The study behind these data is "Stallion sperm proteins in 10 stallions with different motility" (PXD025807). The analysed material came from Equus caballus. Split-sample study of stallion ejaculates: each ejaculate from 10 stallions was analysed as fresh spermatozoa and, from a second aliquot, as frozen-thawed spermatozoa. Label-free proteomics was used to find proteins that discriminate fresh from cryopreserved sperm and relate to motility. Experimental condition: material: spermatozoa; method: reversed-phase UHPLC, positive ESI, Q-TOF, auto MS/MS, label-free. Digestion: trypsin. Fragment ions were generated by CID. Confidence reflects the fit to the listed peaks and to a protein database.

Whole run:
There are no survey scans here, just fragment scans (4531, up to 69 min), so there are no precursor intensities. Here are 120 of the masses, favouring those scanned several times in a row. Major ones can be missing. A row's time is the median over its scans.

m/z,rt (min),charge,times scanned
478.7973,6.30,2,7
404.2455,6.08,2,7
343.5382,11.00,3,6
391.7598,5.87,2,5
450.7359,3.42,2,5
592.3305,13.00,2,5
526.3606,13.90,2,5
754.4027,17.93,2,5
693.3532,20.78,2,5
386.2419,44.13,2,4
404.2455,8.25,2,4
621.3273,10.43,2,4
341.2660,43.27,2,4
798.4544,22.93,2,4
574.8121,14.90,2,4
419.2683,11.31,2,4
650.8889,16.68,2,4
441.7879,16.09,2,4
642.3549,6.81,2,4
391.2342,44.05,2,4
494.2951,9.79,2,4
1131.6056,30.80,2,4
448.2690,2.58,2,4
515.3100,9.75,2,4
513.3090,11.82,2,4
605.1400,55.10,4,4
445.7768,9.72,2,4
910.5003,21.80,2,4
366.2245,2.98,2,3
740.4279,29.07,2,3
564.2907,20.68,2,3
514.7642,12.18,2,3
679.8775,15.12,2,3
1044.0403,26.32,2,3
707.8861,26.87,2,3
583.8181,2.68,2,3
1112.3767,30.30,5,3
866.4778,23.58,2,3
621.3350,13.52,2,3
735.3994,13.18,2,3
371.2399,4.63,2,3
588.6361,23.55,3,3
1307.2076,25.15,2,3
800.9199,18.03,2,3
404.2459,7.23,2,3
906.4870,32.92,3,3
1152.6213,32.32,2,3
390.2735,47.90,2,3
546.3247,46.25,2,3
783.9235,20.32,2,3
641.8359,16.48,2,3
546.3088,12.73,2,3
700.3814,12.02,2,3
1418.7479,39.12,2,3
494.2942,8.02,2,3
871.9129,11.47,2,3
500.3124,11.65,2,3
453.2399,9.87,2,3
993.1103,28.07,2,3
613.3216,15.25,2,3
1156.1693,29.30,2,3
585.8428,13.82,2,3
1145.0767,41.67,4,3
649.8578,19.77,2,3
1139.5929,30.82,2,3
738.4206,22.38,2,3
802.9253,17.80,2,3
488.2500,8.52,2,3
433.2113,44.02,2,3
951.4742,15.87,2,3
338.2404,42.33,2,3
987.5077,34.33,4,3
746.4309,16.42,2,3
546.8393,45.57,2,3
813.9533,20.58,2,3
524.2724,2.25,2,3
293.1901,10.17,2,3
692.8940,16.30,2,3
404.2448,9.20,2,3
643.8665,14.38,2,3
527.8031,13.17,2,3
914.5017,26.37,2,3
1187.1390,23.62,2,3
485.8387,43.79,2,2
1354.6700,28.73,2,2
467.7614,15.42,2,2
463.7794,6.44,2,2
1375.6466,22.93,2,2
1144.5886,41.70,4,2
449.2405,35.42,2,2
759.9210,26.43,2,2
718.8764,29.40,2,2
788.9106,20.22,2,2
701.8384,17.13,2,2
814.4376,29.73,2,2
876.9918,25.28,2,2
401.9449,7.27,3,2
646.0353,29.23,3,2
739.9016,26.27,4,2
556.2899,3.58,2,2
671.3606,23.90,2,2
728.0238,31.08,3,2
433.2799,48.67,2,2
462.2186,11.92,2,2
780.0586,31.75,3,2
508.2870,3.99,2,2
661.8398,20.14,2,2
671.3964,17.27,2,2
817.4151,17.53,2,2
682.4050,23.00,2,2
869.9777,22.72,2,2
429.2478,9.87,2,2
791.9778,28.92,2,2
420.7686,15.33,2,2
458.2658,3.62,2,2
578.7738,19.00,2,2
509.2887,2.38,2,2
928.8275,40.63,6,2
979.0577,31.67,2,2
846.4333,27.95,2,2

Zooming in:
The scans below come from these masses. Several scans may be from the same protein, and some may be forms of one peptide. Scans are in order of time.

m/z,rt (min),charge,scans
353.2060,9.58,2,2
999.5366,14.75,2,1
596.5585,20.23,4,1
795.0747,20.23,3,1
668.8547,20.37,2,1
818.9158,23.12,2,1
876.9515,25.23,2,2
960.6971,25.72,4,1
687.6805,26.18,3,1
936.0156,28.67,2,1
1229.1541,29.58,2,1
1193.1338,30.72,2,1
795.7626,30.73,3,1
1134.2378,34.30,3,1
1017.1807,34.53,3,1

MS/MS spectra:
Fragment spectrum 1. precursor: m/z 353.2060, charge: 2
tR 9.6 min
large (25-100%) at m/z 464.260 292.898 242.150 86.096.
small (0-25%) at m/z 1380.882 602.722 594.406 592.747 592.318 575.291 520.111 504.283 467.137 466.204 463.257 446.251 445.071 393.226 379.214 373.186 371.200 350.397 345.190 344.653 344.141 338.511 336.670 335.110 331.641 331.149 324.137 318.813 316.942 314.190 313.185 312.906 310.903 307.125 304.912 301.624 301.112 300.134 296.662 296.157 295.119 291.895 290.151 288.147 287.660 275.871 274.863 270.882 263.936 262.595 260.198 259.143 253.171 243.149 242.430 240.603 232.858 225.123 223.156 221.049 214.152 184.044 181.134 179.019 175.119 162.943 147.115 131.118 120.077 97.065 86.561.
Potential peptides:
- VAAAFAR (low)
Fragment assignments: y1 at 175.119, a3 at 214.152, b3 at 242.150, internal AAF at 290.151, b4 at 313.185, y3 at 393.226, y4-H2O at 446.251, y4 at 464.260

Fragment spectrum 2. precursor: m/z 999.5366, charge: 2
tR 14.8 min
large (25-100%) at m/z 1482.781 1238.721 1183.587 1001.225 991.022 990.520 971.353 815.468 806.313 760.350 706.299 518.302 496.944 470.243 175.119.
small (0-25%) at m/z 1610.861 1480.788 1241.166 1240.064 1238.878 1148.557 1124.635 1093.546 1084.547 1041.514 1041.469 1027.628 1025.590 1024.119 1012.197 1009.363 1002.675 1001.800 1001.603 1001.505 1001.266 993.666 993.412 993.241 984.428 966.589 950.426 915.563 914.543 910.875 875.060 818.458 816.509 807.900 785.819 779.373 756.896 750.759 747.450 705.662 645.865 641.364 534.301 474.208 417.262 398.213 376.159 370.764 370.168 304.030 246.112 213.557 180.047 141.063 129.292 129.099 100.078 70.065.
Potential peptides:
- AASGTKEDPNLVPSITNKR (high)
Source protein: Cytochrome c oxidase subunit 5B, mitochondrial (ANKRD23, A0A3Q2HIK9)
Fragment assignments: Imm-P at 70.065, y1 at 175.119, b5-H2O at 370.168, y3 at 417.262, y4 at 518.302, internal PSITNK at 641.364, b8 at 760.350, y7 at 815.468, y8 at 914.543, p-H2O++ at 990.520, p-NH3++ at 991.022, y9 at 1027.628, b11 at 1084.547, y10-NH3 at 1124.635, b12 at 1183.587, y11 at 1238.721, b15 at 1480.788, y13 at 1482.781, y14 at 1610.861

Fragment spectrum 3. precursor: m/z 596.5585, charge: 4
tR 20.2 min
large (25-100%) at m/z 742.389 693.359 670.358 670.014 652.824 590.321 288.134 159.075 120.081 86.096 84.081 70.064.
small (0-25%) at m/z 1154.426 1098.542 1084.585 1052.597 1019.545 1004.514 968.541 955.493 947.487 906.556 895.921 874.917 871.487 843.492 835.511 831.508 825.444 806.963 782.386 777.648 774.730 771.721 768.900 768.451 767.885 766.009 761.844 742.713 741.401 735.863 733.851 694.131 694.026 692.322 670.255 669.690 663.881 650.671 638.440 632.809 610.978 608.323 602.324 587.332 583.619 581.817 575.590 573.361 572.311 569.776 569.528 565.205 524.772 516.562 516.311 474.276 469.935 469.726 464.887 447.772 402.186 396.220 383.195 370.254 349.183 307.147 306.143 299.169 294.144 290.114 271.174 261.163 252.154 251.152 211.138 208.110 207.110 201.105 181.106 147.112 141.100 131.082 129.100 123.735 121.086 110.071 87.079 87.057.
Potential peptides:
- ASFAPMEDKLNQAHVEVQQLK (fairly high)
Source protein: Outer dense fiber protein 2 (ODF2, A0A3Q2H439)
Fragment assignments: Imm-P at 70.064, Imm-K-NH3 at 84.081, Imm-L/I at 86.096, Imm-H at 110.071, Imm-F at 120.081, Imm-F iso1 at 121.086, a2 at 131.082, y1 at 147.112, b2 at 159.075, b3-H2O at 288.134, b3 at 306.143, y4 at 516.311, y10-NH3++ at 581.817, y10++ at 590.321, y17+++ at 669.690, y18+++ at 693.359, y19+++ at 742.389, y14++ at 825.444, y7 at 843.492, y16++ at 955.493

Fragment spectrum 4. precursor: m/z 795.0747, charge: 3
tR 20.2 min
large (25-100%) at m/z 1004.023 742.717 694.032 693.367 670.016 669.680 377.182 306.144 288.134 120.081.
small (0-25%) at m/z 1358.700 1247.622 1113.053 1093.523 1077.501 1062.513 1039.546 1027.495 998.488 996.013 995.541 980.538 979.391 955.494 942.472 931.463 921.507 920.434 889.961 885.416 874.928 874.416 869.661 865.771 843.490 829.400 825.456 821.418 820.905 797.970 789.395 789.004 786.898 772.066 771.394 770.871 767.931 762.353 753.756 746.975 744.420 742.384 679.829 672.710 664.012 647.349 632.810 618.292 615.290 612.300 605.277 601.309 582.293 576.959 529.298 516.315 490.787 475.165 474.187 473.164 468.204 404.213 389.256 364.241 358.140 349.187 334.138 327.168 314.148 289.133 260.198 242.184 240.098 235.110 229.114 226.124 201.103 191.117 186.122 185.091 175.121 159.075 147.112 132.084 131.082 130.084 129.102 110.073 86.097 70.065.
The same neutral mass as scan 3, at another charge and at about the same time. Recurring here: scan 3's b2, b3, y1, y4, y7, y14++, y16++ and y19+++.
Potential peptides:
- ASFAPMEDKLNQAHVEVQQLK (high)
Source protein: Outer dense fiber protein 2 (ODF2, A0A3Q2H439)
Fragment assignments: Imm-P at 70.065, Imm-L/I at 86.097, Imm-H at 110.073, Imm-F at 120.081, y1-H2O at 129.102, y1-NH3 at 130.084, a2 at 131.082, y1 at 147.112, b2 at 159.075, internal SF at 235.110, y2-H2O at 242.184, y2 at 260.198, b3-H2O at 288.134, b3 at 306.144, internal NQA at 314.148, a4 at 349.187, internal PME at 358.140, b4 at 377.182, y8++ at 490.787, y4 at 516.315, b6 at 605.277, y11++ at 647.349, y19+++ at 742.384, y19+++ iso1 at 742.717, y6 at 744.420, b14-NH3++ at 762.353, y13++ at 767.931, b14++ at 770.871, y20+++ at 771.394, p-NH3+++ at 789.395, y14++ at 825.456, y7 at 843.490, y15++ at 889.961, y16++ at 955.494, y8 at 980.538, b18++ at 998.488, y17++ at 1004.023, y18++ at 1039.546, b19++ at 1062.513, y19++ at 1113.053

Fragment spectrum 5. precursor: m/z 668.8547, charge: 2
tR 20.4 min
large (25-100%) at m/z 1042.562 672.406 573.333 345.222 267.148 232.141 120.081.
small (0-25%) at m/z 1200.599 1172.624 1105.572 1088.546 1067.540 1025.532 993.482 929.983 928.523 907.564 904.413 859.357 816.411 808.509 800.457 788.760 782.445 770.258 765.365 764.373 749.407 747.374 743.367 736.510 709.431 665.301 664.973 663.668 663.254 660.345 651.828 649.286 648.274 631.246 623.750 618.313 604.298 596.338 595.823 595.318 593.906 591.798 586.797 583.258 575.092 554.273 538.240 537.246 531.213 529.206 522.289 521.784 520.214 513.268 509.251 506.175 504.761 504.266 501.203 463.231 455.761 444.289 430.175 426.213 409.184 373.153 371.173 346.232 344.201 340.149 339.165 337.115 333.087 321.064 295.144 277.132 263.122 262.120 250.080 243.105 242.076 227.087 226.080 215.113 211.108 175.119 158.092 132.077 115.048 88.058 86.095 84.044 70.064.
Potential peptides:
- FFNQQVEVLGR (high)
Source protein: Zona pellucida binding protein (ZPBP, A0A3Q2GWC0)
Fragment assignments: Imm-E-H2O at 84.044, Imm-L/I at 86.095, Imm-F at 120.081, y1-NH3 at 158.092, y1 at 175.119, y2-NH3 at 215.113, y2 at 232.141, internal FN at 262.120, a2 at 267.148, b2-H2O at 277.132, b2 at 295.144, y3 at 345.222, b3 at 409.184, y4 at 444.289, y8-H2O++ at 455.761, a4 at 509.251, y9-NH3++ at 513.268, b4-NH3 at 520.214, y9++ at 521.784, y9++ iso1 at 522.289, b4 at 537.246, y5 at 573.333, y10-NH3++ at 586.797, y10++ at 595.318, y10++ iso1 at 595.823, b5-NH3 at 648.274, p-NH3++ at 660.345, b5 at 665.301, y6 at 672.406, b6 at 764.373, y7-H2O at 782.445, y7 at 800.457, y8 at 928.523, y9-NH3 at 1025.532, y9 at 1042.562, b9-NH3 at 1088.546, b9 at 1105.572, y10-NH3 at 1172.624

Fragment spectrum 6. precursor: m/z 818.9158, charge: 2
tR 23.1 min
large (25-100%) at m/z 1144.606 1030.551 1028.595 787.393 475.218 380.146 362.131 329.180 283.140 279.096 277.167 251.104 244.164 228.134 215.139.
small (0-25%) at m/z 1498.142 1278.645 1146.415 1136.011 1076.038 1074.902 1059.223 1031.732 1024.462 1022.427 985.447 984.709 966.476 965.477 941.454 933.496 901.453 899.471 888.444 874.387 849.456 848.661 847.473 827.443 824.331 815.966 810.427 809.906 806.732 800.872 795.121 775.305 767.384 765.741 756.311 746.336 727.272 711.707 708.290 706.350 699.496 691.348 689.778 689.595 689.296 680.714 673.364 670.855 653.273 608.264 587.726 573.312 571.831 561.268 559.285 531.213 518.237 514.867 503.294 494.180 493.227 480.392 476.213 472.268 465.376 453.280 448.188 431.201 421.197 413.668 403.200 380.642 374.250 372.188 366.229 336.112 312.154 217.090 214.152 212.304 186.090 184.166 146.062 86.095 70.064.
Potential peptides:
- DYTINPNAYLLDPK (high)
Source protein: a variant or close relative of BTB domain-containing protein (LOC111770646, A0A3Q2ID94)
Fragment assignments: Imm-P at 70.064, Imm-L/I at 86.095, y2 at 244.164, a2 at 251.104, b2 at 279.096, internal PNA at 283.140, internal TIN at 329.180, b3-H2O at 362.131, b3 at 380.146, y4 at 472.268, b4-H2O at 475.218, b4 at 493.227, internal PNAYL at 559.285, y12-H2O++ at 670.855, p-H2O++ at 809.906, y8 at 933.496, y9 at 1030.551, y10 at 1144.606, b11 at 1278.645

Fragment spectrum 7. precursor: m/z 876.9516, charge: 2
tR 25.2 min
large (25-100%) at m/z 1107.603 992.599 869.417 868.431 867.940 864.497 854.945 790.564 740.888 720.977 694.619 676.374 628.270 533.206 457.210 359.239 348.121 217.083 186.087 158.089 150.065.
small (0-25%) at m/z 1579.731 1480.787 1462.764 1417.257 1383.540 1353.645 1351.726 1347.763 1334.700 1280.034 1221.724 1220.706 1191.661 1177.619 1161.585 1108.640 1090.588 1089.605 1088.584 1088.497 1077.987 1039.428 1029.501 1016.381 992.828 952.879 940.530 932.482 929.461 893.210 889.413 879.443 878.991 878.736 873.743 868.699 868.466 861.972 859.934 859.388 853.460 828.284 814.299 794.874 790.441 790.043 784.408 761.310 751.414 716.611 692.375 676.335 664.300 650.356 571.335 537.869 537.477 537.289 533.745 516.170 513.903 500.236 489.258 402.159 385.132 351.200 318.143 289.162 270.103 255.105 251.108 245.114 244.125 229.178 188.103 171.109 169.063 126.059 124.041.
Potential peptides:
- NASEMIDKLTLTFNR (high)
Source protein: ATP synthase subunit gamma (ATP5F1C, A0A3Q2HP00)
Fragment assignments: a2 at 158.089, b2-NH3 at 169.063, b2 at 186.087, b3-H2O at 255.105, y2 at 289.162, internal SEM at 348.121, b4-NH3 at 385.132, b4 at 402.159, b5-NH3 at 516.170, b5 at 533.206, b6-H2O at 628.270, y5 at 650.356, y11++ at 676.374, y12++ at 740.888, y6 at 751.414, b7 at 761.310, y13++ at 784.408, y7 at 864.497, p-H2O++ at 867.940, p-NH3++ at 868.431, b8 at 889.413, y8 at 992.599, y9-H2O at 1089.605, y9-NH3 at 1090.588, y9 at 1107.603, y10 at 1220.706, y11-NH3 at 1334.700, y11 at 1351.726, y12-H2O at 1462.764, y12 at 1480.787

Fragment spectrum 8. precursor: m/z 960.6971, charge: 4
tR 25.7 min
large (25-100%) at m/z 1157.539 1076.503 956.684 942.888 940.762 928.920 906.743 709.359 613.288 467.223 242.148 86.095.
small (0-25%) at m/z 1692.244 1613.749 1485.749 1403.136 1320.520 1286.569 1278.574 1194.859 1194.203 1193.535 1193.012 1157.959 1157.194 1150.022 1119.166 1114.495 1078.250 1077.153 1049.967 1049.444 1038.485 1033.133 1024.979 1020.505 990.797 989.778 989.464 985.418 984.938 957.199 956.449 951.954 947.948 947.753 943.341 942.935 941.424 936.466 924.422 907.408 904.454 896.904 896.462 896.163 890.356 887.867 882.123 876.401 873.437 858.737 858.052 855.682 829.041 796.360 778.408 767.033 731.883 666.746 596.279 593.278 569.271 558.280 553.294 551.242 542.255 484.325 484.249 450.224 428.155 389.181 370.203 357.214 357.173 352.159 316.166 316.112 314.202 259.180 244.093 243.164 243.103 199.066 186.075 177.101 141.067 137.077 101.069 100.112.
Potential peptides:
- AGLQNELFFTFSVSSIEPEKGPKPC[Carbamidomethyl]ADHN[Deamidated]C[Carbamidomethyl]ESSR (low)
- AGLQNELFFTFSVSSIEPEKGPKPC[Carbamidomethyl]ADHNC[Carbamidomethyl]ESSR picked at isotope +1 (very low)
Source protein: Zona pellucida binding protein (ZPBP, A0A3Q2GWC0), if the peptide is right
Fragment assignments (top candidate): Imm-L/I at 86.095, b3 at 242.148, b4 at 370.203, b5-NH3 at 467.223, b5 at 484.249, b6-NH3 at 596.279, b6 at 613.288, b7-NH3 at 709.359, y22+++ at 829.041, y23+++ at 858.052, b8 at 873.437, y7 at 890.356, y25+++ at 940.762, y33++++ at 942.935, p-NH3++++ at 956.449, y17++ at 985.418, y26+++ at 989.778, b9 at 1020.505, y18++ at 1049.967, y28+++ at 1076.503, y20++ at 1150.022, y30+++ at 1157.539, y21++ at 1193.535, y23++ at 1286.569

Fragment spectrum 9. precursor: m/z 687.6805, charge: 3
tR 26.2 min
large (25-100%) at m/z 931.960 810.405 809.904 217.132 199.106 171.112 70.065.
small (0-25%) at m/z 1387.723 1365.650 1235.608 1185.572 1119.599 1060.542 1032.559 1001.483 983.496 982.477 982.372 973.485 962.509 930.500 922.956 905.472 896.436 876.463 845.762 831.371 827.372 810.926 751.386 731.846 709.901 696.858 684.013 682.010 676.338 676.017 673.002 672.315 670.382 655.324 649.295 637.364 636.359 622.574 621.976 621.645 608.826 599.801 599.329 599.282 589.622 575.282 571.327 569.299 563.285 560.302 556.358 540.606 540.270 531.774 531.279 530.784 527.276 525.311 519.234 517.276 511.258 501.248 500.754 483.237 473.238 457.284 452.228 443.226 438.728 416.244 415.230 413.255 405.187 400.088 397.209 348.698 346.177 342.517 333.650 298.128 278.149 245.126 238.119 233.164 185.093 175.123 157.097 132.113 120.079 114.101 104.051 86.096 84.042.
Potential peptides:
- PTPFPMSSPSPALDFWKR (fairly high)
Source protein: Chromosome 5 C1orf56 homolog (A0A9L0SLJ4)
Fragment assignments: Imm-P at 70.065, Imm-L/I at 86.096, Imm-M at 104.051, Imm-F at 120.079, a2 at 171.112, b2 at 199.106, b3-H2O at 278.149, internal TPF at 346.177, internal PALD at 397.209, a4 at 415.230, b4 at 443.226, y9++ at 560.302, y10++ at 608.826, y16+++ at 621.645, y4 at 636.359, y17+++ at 655.324, p-NH3+++ at 682.010, y5 at 751.386, y14++ at 809.904, y14++ iso1 at 810.405, b8-H2O at 827.372, y16-H2O++ at 922.956, y16++ at 931.960, y17-H2O++ at 973.485, y17++ at 982.477, y8 at 1032.559, y9 at 1119.599

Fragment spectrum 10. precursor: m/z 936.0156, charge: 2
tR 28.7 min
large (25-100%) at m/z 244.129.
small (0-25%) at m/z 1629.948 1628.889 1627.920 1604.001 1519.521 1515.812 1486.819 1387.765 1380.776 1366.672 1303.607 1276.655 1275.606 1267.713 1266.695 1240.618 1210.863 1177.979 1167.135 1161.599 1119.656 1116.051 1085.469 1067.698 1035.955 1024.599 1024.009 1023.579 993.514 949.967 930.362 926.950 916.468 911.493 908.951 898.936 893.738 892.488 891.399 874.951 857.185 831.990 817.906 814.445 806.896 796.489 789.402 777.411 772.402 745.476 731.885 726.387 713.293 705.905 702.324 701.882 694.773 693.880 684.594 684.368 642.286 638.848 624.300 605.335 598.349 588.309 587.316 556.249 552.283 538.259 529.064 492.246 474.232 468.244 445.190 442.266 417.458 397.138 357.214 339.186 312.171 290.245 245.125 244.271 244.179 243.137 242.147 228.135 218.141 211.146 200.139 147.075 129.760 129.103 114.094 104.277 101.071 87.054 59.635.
Potential peptides:
- NITYLPSGQSVLLQLPQ (high)
Source protein: Prohibitin (PHB1, F6SXD7)
Fragment assignments: Imm-Q at 101.071, y1 at 147.075, a2 at 200.139, b2 at 228.135, y2 at 244.129, y3 at 357.214, y4-NH3 at 468.244, b4-H2O at 474.232, b4 at 492.246, b5-H2O at 587.316, b5-NH3 at 588.309, y5 at 598.349, b5 at 605.335, b6-H2O at 684.368, b7-NH3 at 772.402, b7 at 789.402, y12 at 1266.695, b15 at 1627.920

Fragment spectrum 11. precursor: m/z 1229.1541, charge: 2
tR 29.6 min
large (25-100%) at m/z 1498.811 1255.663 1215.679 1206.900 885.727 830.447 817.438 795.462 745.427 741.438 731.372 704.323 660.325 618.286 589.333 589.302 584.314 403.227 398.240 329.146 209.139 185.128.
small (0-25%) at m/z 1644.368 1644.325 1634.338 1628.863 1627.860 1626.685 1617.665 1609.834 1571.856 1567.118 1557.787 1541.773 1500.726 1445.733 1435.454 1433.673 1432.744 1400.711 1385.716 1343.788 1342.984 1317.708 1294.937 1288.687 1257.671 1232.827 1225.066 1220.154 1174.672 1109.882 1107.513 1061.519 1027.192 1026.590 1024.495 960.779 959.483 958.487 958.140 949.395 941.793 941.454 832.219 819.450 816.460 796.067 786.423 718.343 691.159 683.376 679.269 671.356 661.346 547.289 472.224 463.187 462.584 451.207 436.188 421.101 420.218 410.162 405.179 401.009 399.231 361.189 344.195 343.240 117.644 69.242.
Potential peptides:
- IAAFADAAVEPIDFPIAPAYAVPK (high)
Source protein: Acetyl-CoA acetyltransferase, mitochondrial (ACAT1, F7CE45)
Fragment assignments: b2 at 185.128, internal ADAA at 329.146, y3 at 343.240, internal AAFA at 361.189, b4 at 403.227, internal AFAD at 405.179, b6 at 589.302, b7 at 660.325, internal PIDFPI at 683.376, b8 at 731.372, y7 at 745.427, y8 at 816.460, b9 at 830.447, b10-H2O at 941.454, b10 at 959.483, y10 at 1026.590, p-H2O++ at 1220.154, y12 at 1288.687, y14 at 1498.811, y15-H2O at 1609.834, y15 at 1627.860, y15 iso1 at 1628.863

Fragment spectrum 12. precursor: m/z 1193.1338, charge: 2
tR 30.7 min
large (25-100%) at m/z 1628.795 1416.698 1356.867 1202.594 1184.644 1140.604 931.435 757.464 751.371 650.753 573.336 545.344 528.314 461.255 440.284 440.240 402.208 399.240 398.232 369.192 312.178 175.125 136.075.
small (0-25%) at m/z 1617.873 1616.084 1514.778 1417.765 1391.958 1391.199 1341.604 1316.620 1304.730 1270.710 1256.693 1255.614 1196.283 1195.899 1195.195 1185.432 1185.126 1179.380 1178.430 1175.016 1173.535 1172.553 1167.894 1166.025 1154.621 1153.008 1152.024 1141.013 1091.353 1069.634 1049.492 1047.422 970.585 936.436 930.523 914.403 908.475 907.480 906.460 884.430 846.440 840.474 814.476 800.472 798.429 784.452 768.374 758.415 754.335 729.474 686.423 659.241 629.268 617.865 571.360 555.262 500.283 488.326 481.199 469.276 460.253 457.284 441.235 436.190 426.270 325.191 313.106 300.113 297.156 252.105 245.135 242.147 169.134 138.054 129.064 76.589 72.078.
Potential peptides:
- FGLALAIAGGVVNSALYNVDAGHR (high)
Source protein: Prohibitin (PHB1, F6SXD7)
Fragment assignments: Imm-V at 72.078, Imm-Y at 136.075, y2 at 312.178, y3 at 369.192, y4 at 440.240, a6 at 545.344, y5 at 555.262, b6 at 573.336, b7 at 686.423, b8 at 757.464, y7 at 768.374, b9 at 814.476, y8-NH3 at 914.403, y8 at 931.435, b11 at 970.585, b12 at 1069.634, p-NH3++ at 1184.644, y11 at 1202.594, b14 at 1270.710, y12 at 1316.620, y14 at 1514.778, b17 at 1617.873, y16 at 1628.795

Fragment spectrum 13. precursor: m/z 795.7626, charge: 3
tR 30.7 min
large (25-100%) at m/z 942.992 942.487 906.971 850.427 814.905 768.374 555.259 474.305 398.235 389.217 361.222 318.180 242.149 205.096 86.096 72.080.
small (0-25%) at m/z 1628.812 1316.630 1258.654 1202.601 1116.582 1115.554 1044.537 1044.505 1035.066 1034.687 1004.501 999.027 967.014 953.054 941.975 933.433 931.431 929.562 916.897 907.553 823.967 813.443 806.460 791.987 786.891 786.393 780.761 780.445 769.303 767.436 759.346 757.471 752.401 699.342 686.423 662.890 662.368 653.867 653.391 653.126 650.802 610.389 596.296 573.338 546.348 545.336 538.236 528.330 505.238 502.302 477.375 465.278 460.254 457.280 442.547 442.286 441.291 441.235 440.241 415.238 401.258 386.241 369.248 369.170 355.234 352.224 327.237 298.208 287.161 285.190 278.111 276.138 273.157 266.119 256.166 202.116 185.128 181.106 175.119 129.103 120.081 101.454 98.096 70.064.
Same neutral mass as scan 12, at another charge and at about the same time. Recurring here: that scan's b7, y4, y5, y7, y8, y11, y12 and y16.
Potential peptides:
- FGLALAIAGGVVNSALYNVDAGHR (high)
Source protein: Prohibitin (PHB1, F6SXD7)
Fragment assignments: Imm-V at 72.080, Imm-L/I at 86.096, Imm-F at 120.081, y1 at 175.119, internal LA at 185.128, b2 at 205.096, internal GLA at 242.149, internal ALA at 256.166, internal YN at 278.111, b3 at 318.180, internal GLAL at 355.234, a4 at 361.222, internal LALA at 369.248, b4 at 389.217, y4 at 440.241, a5 at 474.305, b5 at 502.302, y5-NH3 at 538.236, y5 at 555.259, b6 at 573.338, b7 at 686.423, y13-H2O++ at 699.342, y7 at 768.374, y15++ at 786.393, y16++ at 814.905, y17++ at 850.427, y18++ at 906.971, y8 at 931.431, y19++ at 942.487, y19++ iso1 at 942.992, y20++ at 999.027, y10 at 1115.554, y11 at 1202.601, y12 at 1316.630, y16 at 1628.812

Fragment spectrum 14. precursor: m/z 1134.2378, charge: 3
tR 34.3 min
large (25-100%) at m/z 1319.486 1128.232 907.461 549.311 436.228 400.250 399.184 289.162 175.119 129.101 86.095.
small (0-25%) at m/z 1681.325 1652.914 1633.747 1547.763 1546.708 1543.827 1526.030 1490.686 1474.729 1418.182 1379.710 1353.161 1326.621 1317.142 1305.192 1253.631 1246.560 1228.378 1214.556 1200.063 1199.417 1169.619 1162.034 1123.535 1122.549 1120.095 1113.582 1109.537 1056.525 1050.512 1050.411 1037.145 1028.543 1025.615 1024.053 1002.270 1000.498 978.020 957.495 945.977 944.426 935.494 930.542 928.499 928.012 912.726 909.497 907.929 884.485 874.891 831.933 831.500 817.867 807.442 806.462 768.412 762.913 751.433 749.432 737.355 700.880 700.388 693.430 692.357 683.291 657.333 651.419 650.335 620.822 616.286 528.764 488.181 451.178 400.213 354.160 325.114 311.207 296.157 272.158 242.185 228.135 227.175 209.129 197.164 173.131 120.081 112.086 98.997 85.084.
Potential peptides:
- KPPTFGDASVIALELLN[Deamidated]SGYEFDEGSIIFNR (medium)
- KPPTFGDASVIALELLNSGYEFDEGSIIFNR picked at isotope +1 (very low)
Source protein: ATP synthase subunit gamma (ATP5F1C, A0A3Q2HP00)
Fragment assignments (top candidate): Imm-L/I at 86.095, Imm-R-NH3 at 112.086, Imm-F at 120.081, y1 at 175.119, b2-NH3 at 209.129, y2 at 289.162, internal PPT at 296.157, y3 at 436.228, y4 at 549.311, y6 at 749.432, y7 at 806.462, y15++ at 874.891, b17++ at 884.485, b18++ at 928.012, y8 at 935.494, b10 at 1000.498, y9 at 1050.512, b11 at 1113.582, p-H2O+++ at 1128.232, y11 at 1326.621, b27-NH3++ at 1418.182, b28-NH3++ at 1474.729, y13 at 1546.708, b29-H2O++ at 1547.763, y14 at 1633.747, b16 at 1652.914

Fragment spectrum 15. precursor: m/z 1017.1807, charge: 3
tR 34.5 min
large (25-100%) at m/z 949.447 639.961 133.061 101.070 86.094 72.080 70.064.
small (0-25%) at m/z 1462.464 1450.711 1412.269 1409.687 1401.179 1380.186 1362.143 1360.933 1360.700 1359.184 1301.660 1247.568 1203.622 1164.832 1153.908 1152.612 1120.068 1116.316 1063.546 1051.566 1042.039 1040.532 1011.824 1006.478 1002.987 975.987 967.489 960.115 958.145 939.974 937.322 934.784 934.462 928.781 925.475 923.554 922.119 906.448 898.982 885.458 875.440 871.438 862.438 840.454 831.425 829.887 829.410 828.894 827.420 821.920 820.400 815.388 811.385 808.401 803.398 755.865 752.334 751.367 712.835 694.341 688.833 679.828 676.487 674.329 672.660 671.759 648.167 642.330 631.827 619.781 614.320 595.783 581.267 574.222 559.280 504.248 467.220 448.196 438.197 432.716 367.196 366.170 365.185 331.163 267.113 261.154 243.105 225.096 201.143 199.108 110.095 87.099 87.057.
Potential peptides:
- SVHTPDIGGQSTTLDFIQNIINHIDTVN (fairly high)
Source protein: Isopropylmalate dehydrogenase-like domain-containing protein (LOC102148971, A0A9L0TBQ5)
Fragment assignments: Imm-P at 70.064, Imm-V at 72.080, Imm-L/I at 86.094, Imm-Q at 101.070, y1 at 133.061, b9++ at 432.716, y4 at 448.196, b5-H2O at 504.248, y11-H2O++ at 631.827, b14-H2O++ at 688.833, b16-NH3++ at 820.400, b16++ at 828.894, y8 at 925.475, b19++ at 1006.478, y10 at 1152.612, b24++ at 1301.660, b25++ at 1359.184, b26-NH3++ at 1401.179, b26++ at 1409.687, b27-NH3++ at 1450.711

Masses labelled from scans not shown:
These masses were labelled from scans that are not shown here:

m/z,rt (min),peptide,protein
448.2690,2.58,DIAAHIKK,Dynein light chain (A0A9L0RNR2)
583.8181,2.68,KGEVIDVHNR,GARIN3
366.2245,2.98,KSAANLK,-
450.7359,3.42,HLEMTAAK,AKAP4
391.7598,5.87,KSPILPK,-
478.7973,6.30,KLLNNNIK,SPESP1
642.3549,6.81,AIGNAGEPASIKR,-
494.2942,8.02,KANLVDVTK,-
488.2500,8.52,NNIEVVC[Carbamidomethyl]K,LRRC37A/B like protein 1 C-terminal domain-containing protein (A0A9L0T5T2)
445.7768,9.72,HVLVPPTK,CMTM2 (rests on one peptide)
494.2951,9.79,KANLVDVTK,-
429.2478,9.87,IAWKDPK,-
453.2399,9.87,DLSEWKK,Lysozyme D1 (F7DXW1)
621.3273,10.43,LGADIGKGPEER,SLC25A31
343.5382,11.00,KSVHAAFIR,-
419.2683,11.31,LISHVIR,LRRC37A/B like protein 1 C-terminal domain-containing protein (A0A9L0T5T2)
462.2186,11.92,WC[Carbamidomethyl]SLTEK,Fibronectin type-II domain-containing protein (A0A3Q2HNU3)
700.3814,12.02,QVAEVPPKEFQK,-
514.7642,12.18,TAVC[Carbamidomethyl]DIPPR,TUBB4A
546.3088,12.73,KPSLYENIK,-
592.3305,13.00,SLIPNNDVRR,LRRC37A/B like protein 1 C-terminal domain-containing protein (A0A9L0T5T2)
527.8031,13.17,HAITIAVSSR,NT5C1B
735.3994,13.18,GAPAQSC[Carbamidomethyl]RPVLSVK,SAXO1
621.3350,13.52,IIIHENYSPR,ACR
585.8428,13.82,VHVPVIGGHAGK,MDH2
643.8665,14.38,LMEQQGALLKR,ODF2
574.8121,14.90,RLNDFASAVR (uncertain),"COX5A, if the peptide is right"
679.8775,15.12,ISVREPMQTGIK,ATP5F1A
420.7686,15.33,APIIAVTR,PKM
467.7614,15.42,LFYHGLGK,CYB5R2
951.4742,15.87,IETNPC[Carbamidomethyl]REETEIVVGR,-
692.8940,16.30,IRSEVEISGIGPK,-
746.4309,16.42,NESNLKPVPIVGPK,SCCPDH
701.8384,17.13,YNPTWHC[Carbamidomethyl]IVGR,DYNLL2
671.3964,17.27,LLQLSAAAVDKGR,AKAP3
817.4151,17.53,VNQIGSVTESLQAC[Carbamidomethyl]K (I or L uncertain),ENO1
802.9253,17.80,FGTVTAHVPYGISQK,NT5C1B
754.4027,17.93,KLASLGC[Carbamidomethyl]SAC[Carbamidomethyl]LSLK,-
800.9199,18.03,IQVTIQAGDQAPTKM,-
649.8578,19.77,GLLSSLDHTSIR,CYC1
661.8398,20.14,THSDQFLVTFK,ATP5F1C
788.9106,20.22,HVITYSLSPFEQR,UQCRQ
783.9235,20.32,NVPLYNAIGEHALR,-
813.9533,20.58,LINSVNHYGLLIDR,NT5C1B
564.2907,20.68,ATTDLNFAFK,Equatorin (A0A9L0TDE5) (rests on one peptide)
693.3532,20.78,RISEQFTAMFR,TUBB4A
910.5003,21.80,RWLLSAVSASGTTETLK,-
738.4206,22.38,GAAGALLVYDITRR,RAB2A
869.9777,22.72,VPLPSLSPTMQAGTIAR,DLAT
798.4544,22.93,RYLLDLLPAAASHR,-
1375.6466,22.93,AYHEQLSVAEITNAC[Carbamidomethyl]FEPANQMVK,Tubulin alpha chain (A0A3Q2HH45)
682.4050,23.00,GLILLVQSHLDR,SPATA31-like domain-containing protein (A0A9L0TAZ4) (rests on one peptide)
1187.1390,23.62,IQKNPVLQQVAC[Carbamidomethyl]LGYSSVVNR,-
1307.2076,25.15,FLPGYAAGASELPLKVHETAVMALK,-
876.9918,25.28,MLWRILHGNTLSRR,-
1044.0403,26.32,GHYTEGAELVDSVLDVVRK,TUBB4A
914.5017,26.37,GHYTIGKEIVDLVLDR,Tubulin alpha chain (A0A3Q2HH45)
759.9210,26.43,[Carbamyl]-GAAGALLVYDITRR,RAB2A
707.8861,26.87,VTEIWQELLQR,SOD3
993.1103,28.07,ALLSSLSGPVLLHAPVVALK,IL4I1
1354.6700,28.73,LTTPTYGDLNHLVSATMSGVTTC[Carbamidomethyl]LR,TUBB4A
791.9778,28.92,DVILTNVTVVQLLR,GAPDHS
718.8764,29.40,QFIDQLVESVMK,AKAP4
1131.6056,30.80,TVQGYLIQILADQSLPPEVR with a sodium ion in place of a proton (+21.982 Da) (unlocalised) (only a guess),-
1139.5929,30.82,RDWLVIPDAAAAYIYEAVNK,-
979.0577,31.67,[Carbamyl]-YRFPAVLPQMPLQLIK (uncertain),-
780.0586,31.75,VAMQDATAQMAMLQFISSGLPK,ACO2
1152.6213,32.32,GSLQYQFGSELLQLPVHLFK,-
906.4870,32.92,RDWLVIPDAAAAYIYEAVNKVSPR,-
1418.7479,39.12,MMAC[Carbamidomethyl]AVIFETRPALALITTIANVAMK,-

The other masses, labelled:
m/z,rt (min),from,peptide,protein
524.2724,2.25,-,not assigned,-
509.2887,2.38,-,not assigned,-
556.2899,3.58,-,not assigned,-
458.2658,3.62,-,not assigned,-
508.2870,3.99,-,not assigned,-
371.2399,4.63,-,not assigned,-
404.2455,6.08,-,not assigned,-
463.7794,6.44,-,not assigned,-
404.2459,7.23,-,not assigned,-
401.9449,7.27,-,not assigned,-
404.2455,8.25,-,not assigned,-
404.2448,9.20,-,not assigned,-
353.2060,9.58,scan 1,VAAAFAR (only a guess),-
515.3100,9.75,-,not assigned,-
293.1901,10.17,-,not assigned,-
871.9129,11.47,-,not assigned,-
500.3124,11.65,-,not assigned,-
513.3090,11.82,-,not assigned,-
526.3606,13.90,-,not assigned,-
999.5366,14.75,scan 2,AASGTKEDPNLVPSITNKR,ANKRD23
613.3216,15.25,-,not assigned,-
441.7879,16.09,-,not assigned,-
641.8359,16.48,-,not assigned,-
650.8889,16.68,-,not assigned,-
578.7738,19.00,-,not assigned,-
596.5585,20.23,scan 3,ASFAPMEDKLNQAHVEVQQLK,ODF2
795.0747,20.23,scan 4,ASFAPMEDKLNQAHVEVQQLK,ODF2
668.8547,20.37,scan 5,FFNQQVEVLGR,ZPBP
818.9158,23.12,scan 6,DYTINPNAYLLDPK,a variant or close relative of BTB domain-containing protein (A0A3Q2ID94)
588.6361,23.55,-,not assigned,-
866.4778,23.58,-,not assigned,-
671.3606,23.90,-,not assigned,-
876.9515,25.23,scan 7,NASEMIDKLTLTFNR,ATP5F1C
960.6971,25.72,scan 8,AGLQNELFFTFSVSSIEPEKGPKPC[Carbamidomethyl]ADHN[Deamidated]C[Carbamidomethyl]ESSR (uncertain),"ZPBP, if the peptide is right"
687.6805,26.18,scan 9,PTPFPMSSPSPALDFWKR,Chromosome 5 C1orf56 homolog (A0A9L0SLJ4)
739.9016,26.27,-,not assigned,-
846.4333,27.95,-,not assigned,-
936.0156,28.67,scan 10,NITYLPSGQSVLLQLPQ,PHB1
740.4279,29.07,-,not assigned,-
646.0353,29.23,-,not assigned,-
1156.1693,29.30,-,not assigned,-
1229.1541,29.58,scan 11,IAAFADAAVEPIDFPIAPAYAVPK,ACAT1
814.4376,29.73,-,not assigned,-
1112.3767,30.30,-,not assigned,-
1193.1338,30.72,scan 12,FGLALAIAGGVVNSALYNVDAGHR,PHB1
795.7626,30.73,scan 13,FGLALAIAGGVVNSALYNVDAGHR,PHB1
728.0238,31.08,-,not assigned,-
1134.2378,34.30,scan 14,KPPTFGDASVIALELLN[Deamidated]SGYEFDEGSIIFNR (uncertain),ATP5F1C
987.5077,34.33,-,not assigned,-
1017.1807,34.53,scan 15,SVHTPDIGGQSTTLDFIQNIINHIDTVN,Isopropylmalate dehydrogenase-like domain-containing protein (A0A9L0TBQ5)
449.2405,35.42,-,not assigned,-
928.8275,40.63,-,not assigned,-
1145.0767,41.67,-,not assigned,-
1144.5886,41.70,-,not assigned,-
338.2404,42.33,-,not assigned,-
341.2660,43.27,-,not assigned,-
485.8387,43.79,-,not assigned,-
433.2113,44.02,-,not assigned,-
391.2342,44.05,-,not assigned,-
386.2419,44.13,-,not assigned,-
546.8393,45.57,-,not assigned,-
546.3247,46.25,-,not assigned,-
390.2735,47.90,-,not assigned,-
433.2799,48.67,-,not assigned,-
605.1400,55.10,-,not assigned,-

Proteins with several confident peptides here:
- Scans 7 and 14: 2 peptides of ATP synthase subunit gamma (ATP5F1C, A0A3Q2HP00). These scans cover residues 199-229 and 303-317 of its 338 residues.
- Scans 10, 12 and 13: 2 peptides of Prohibitin (PHB1, F6SXD7). These scans cover residues 12-35 and 256-272 of its 272 residues.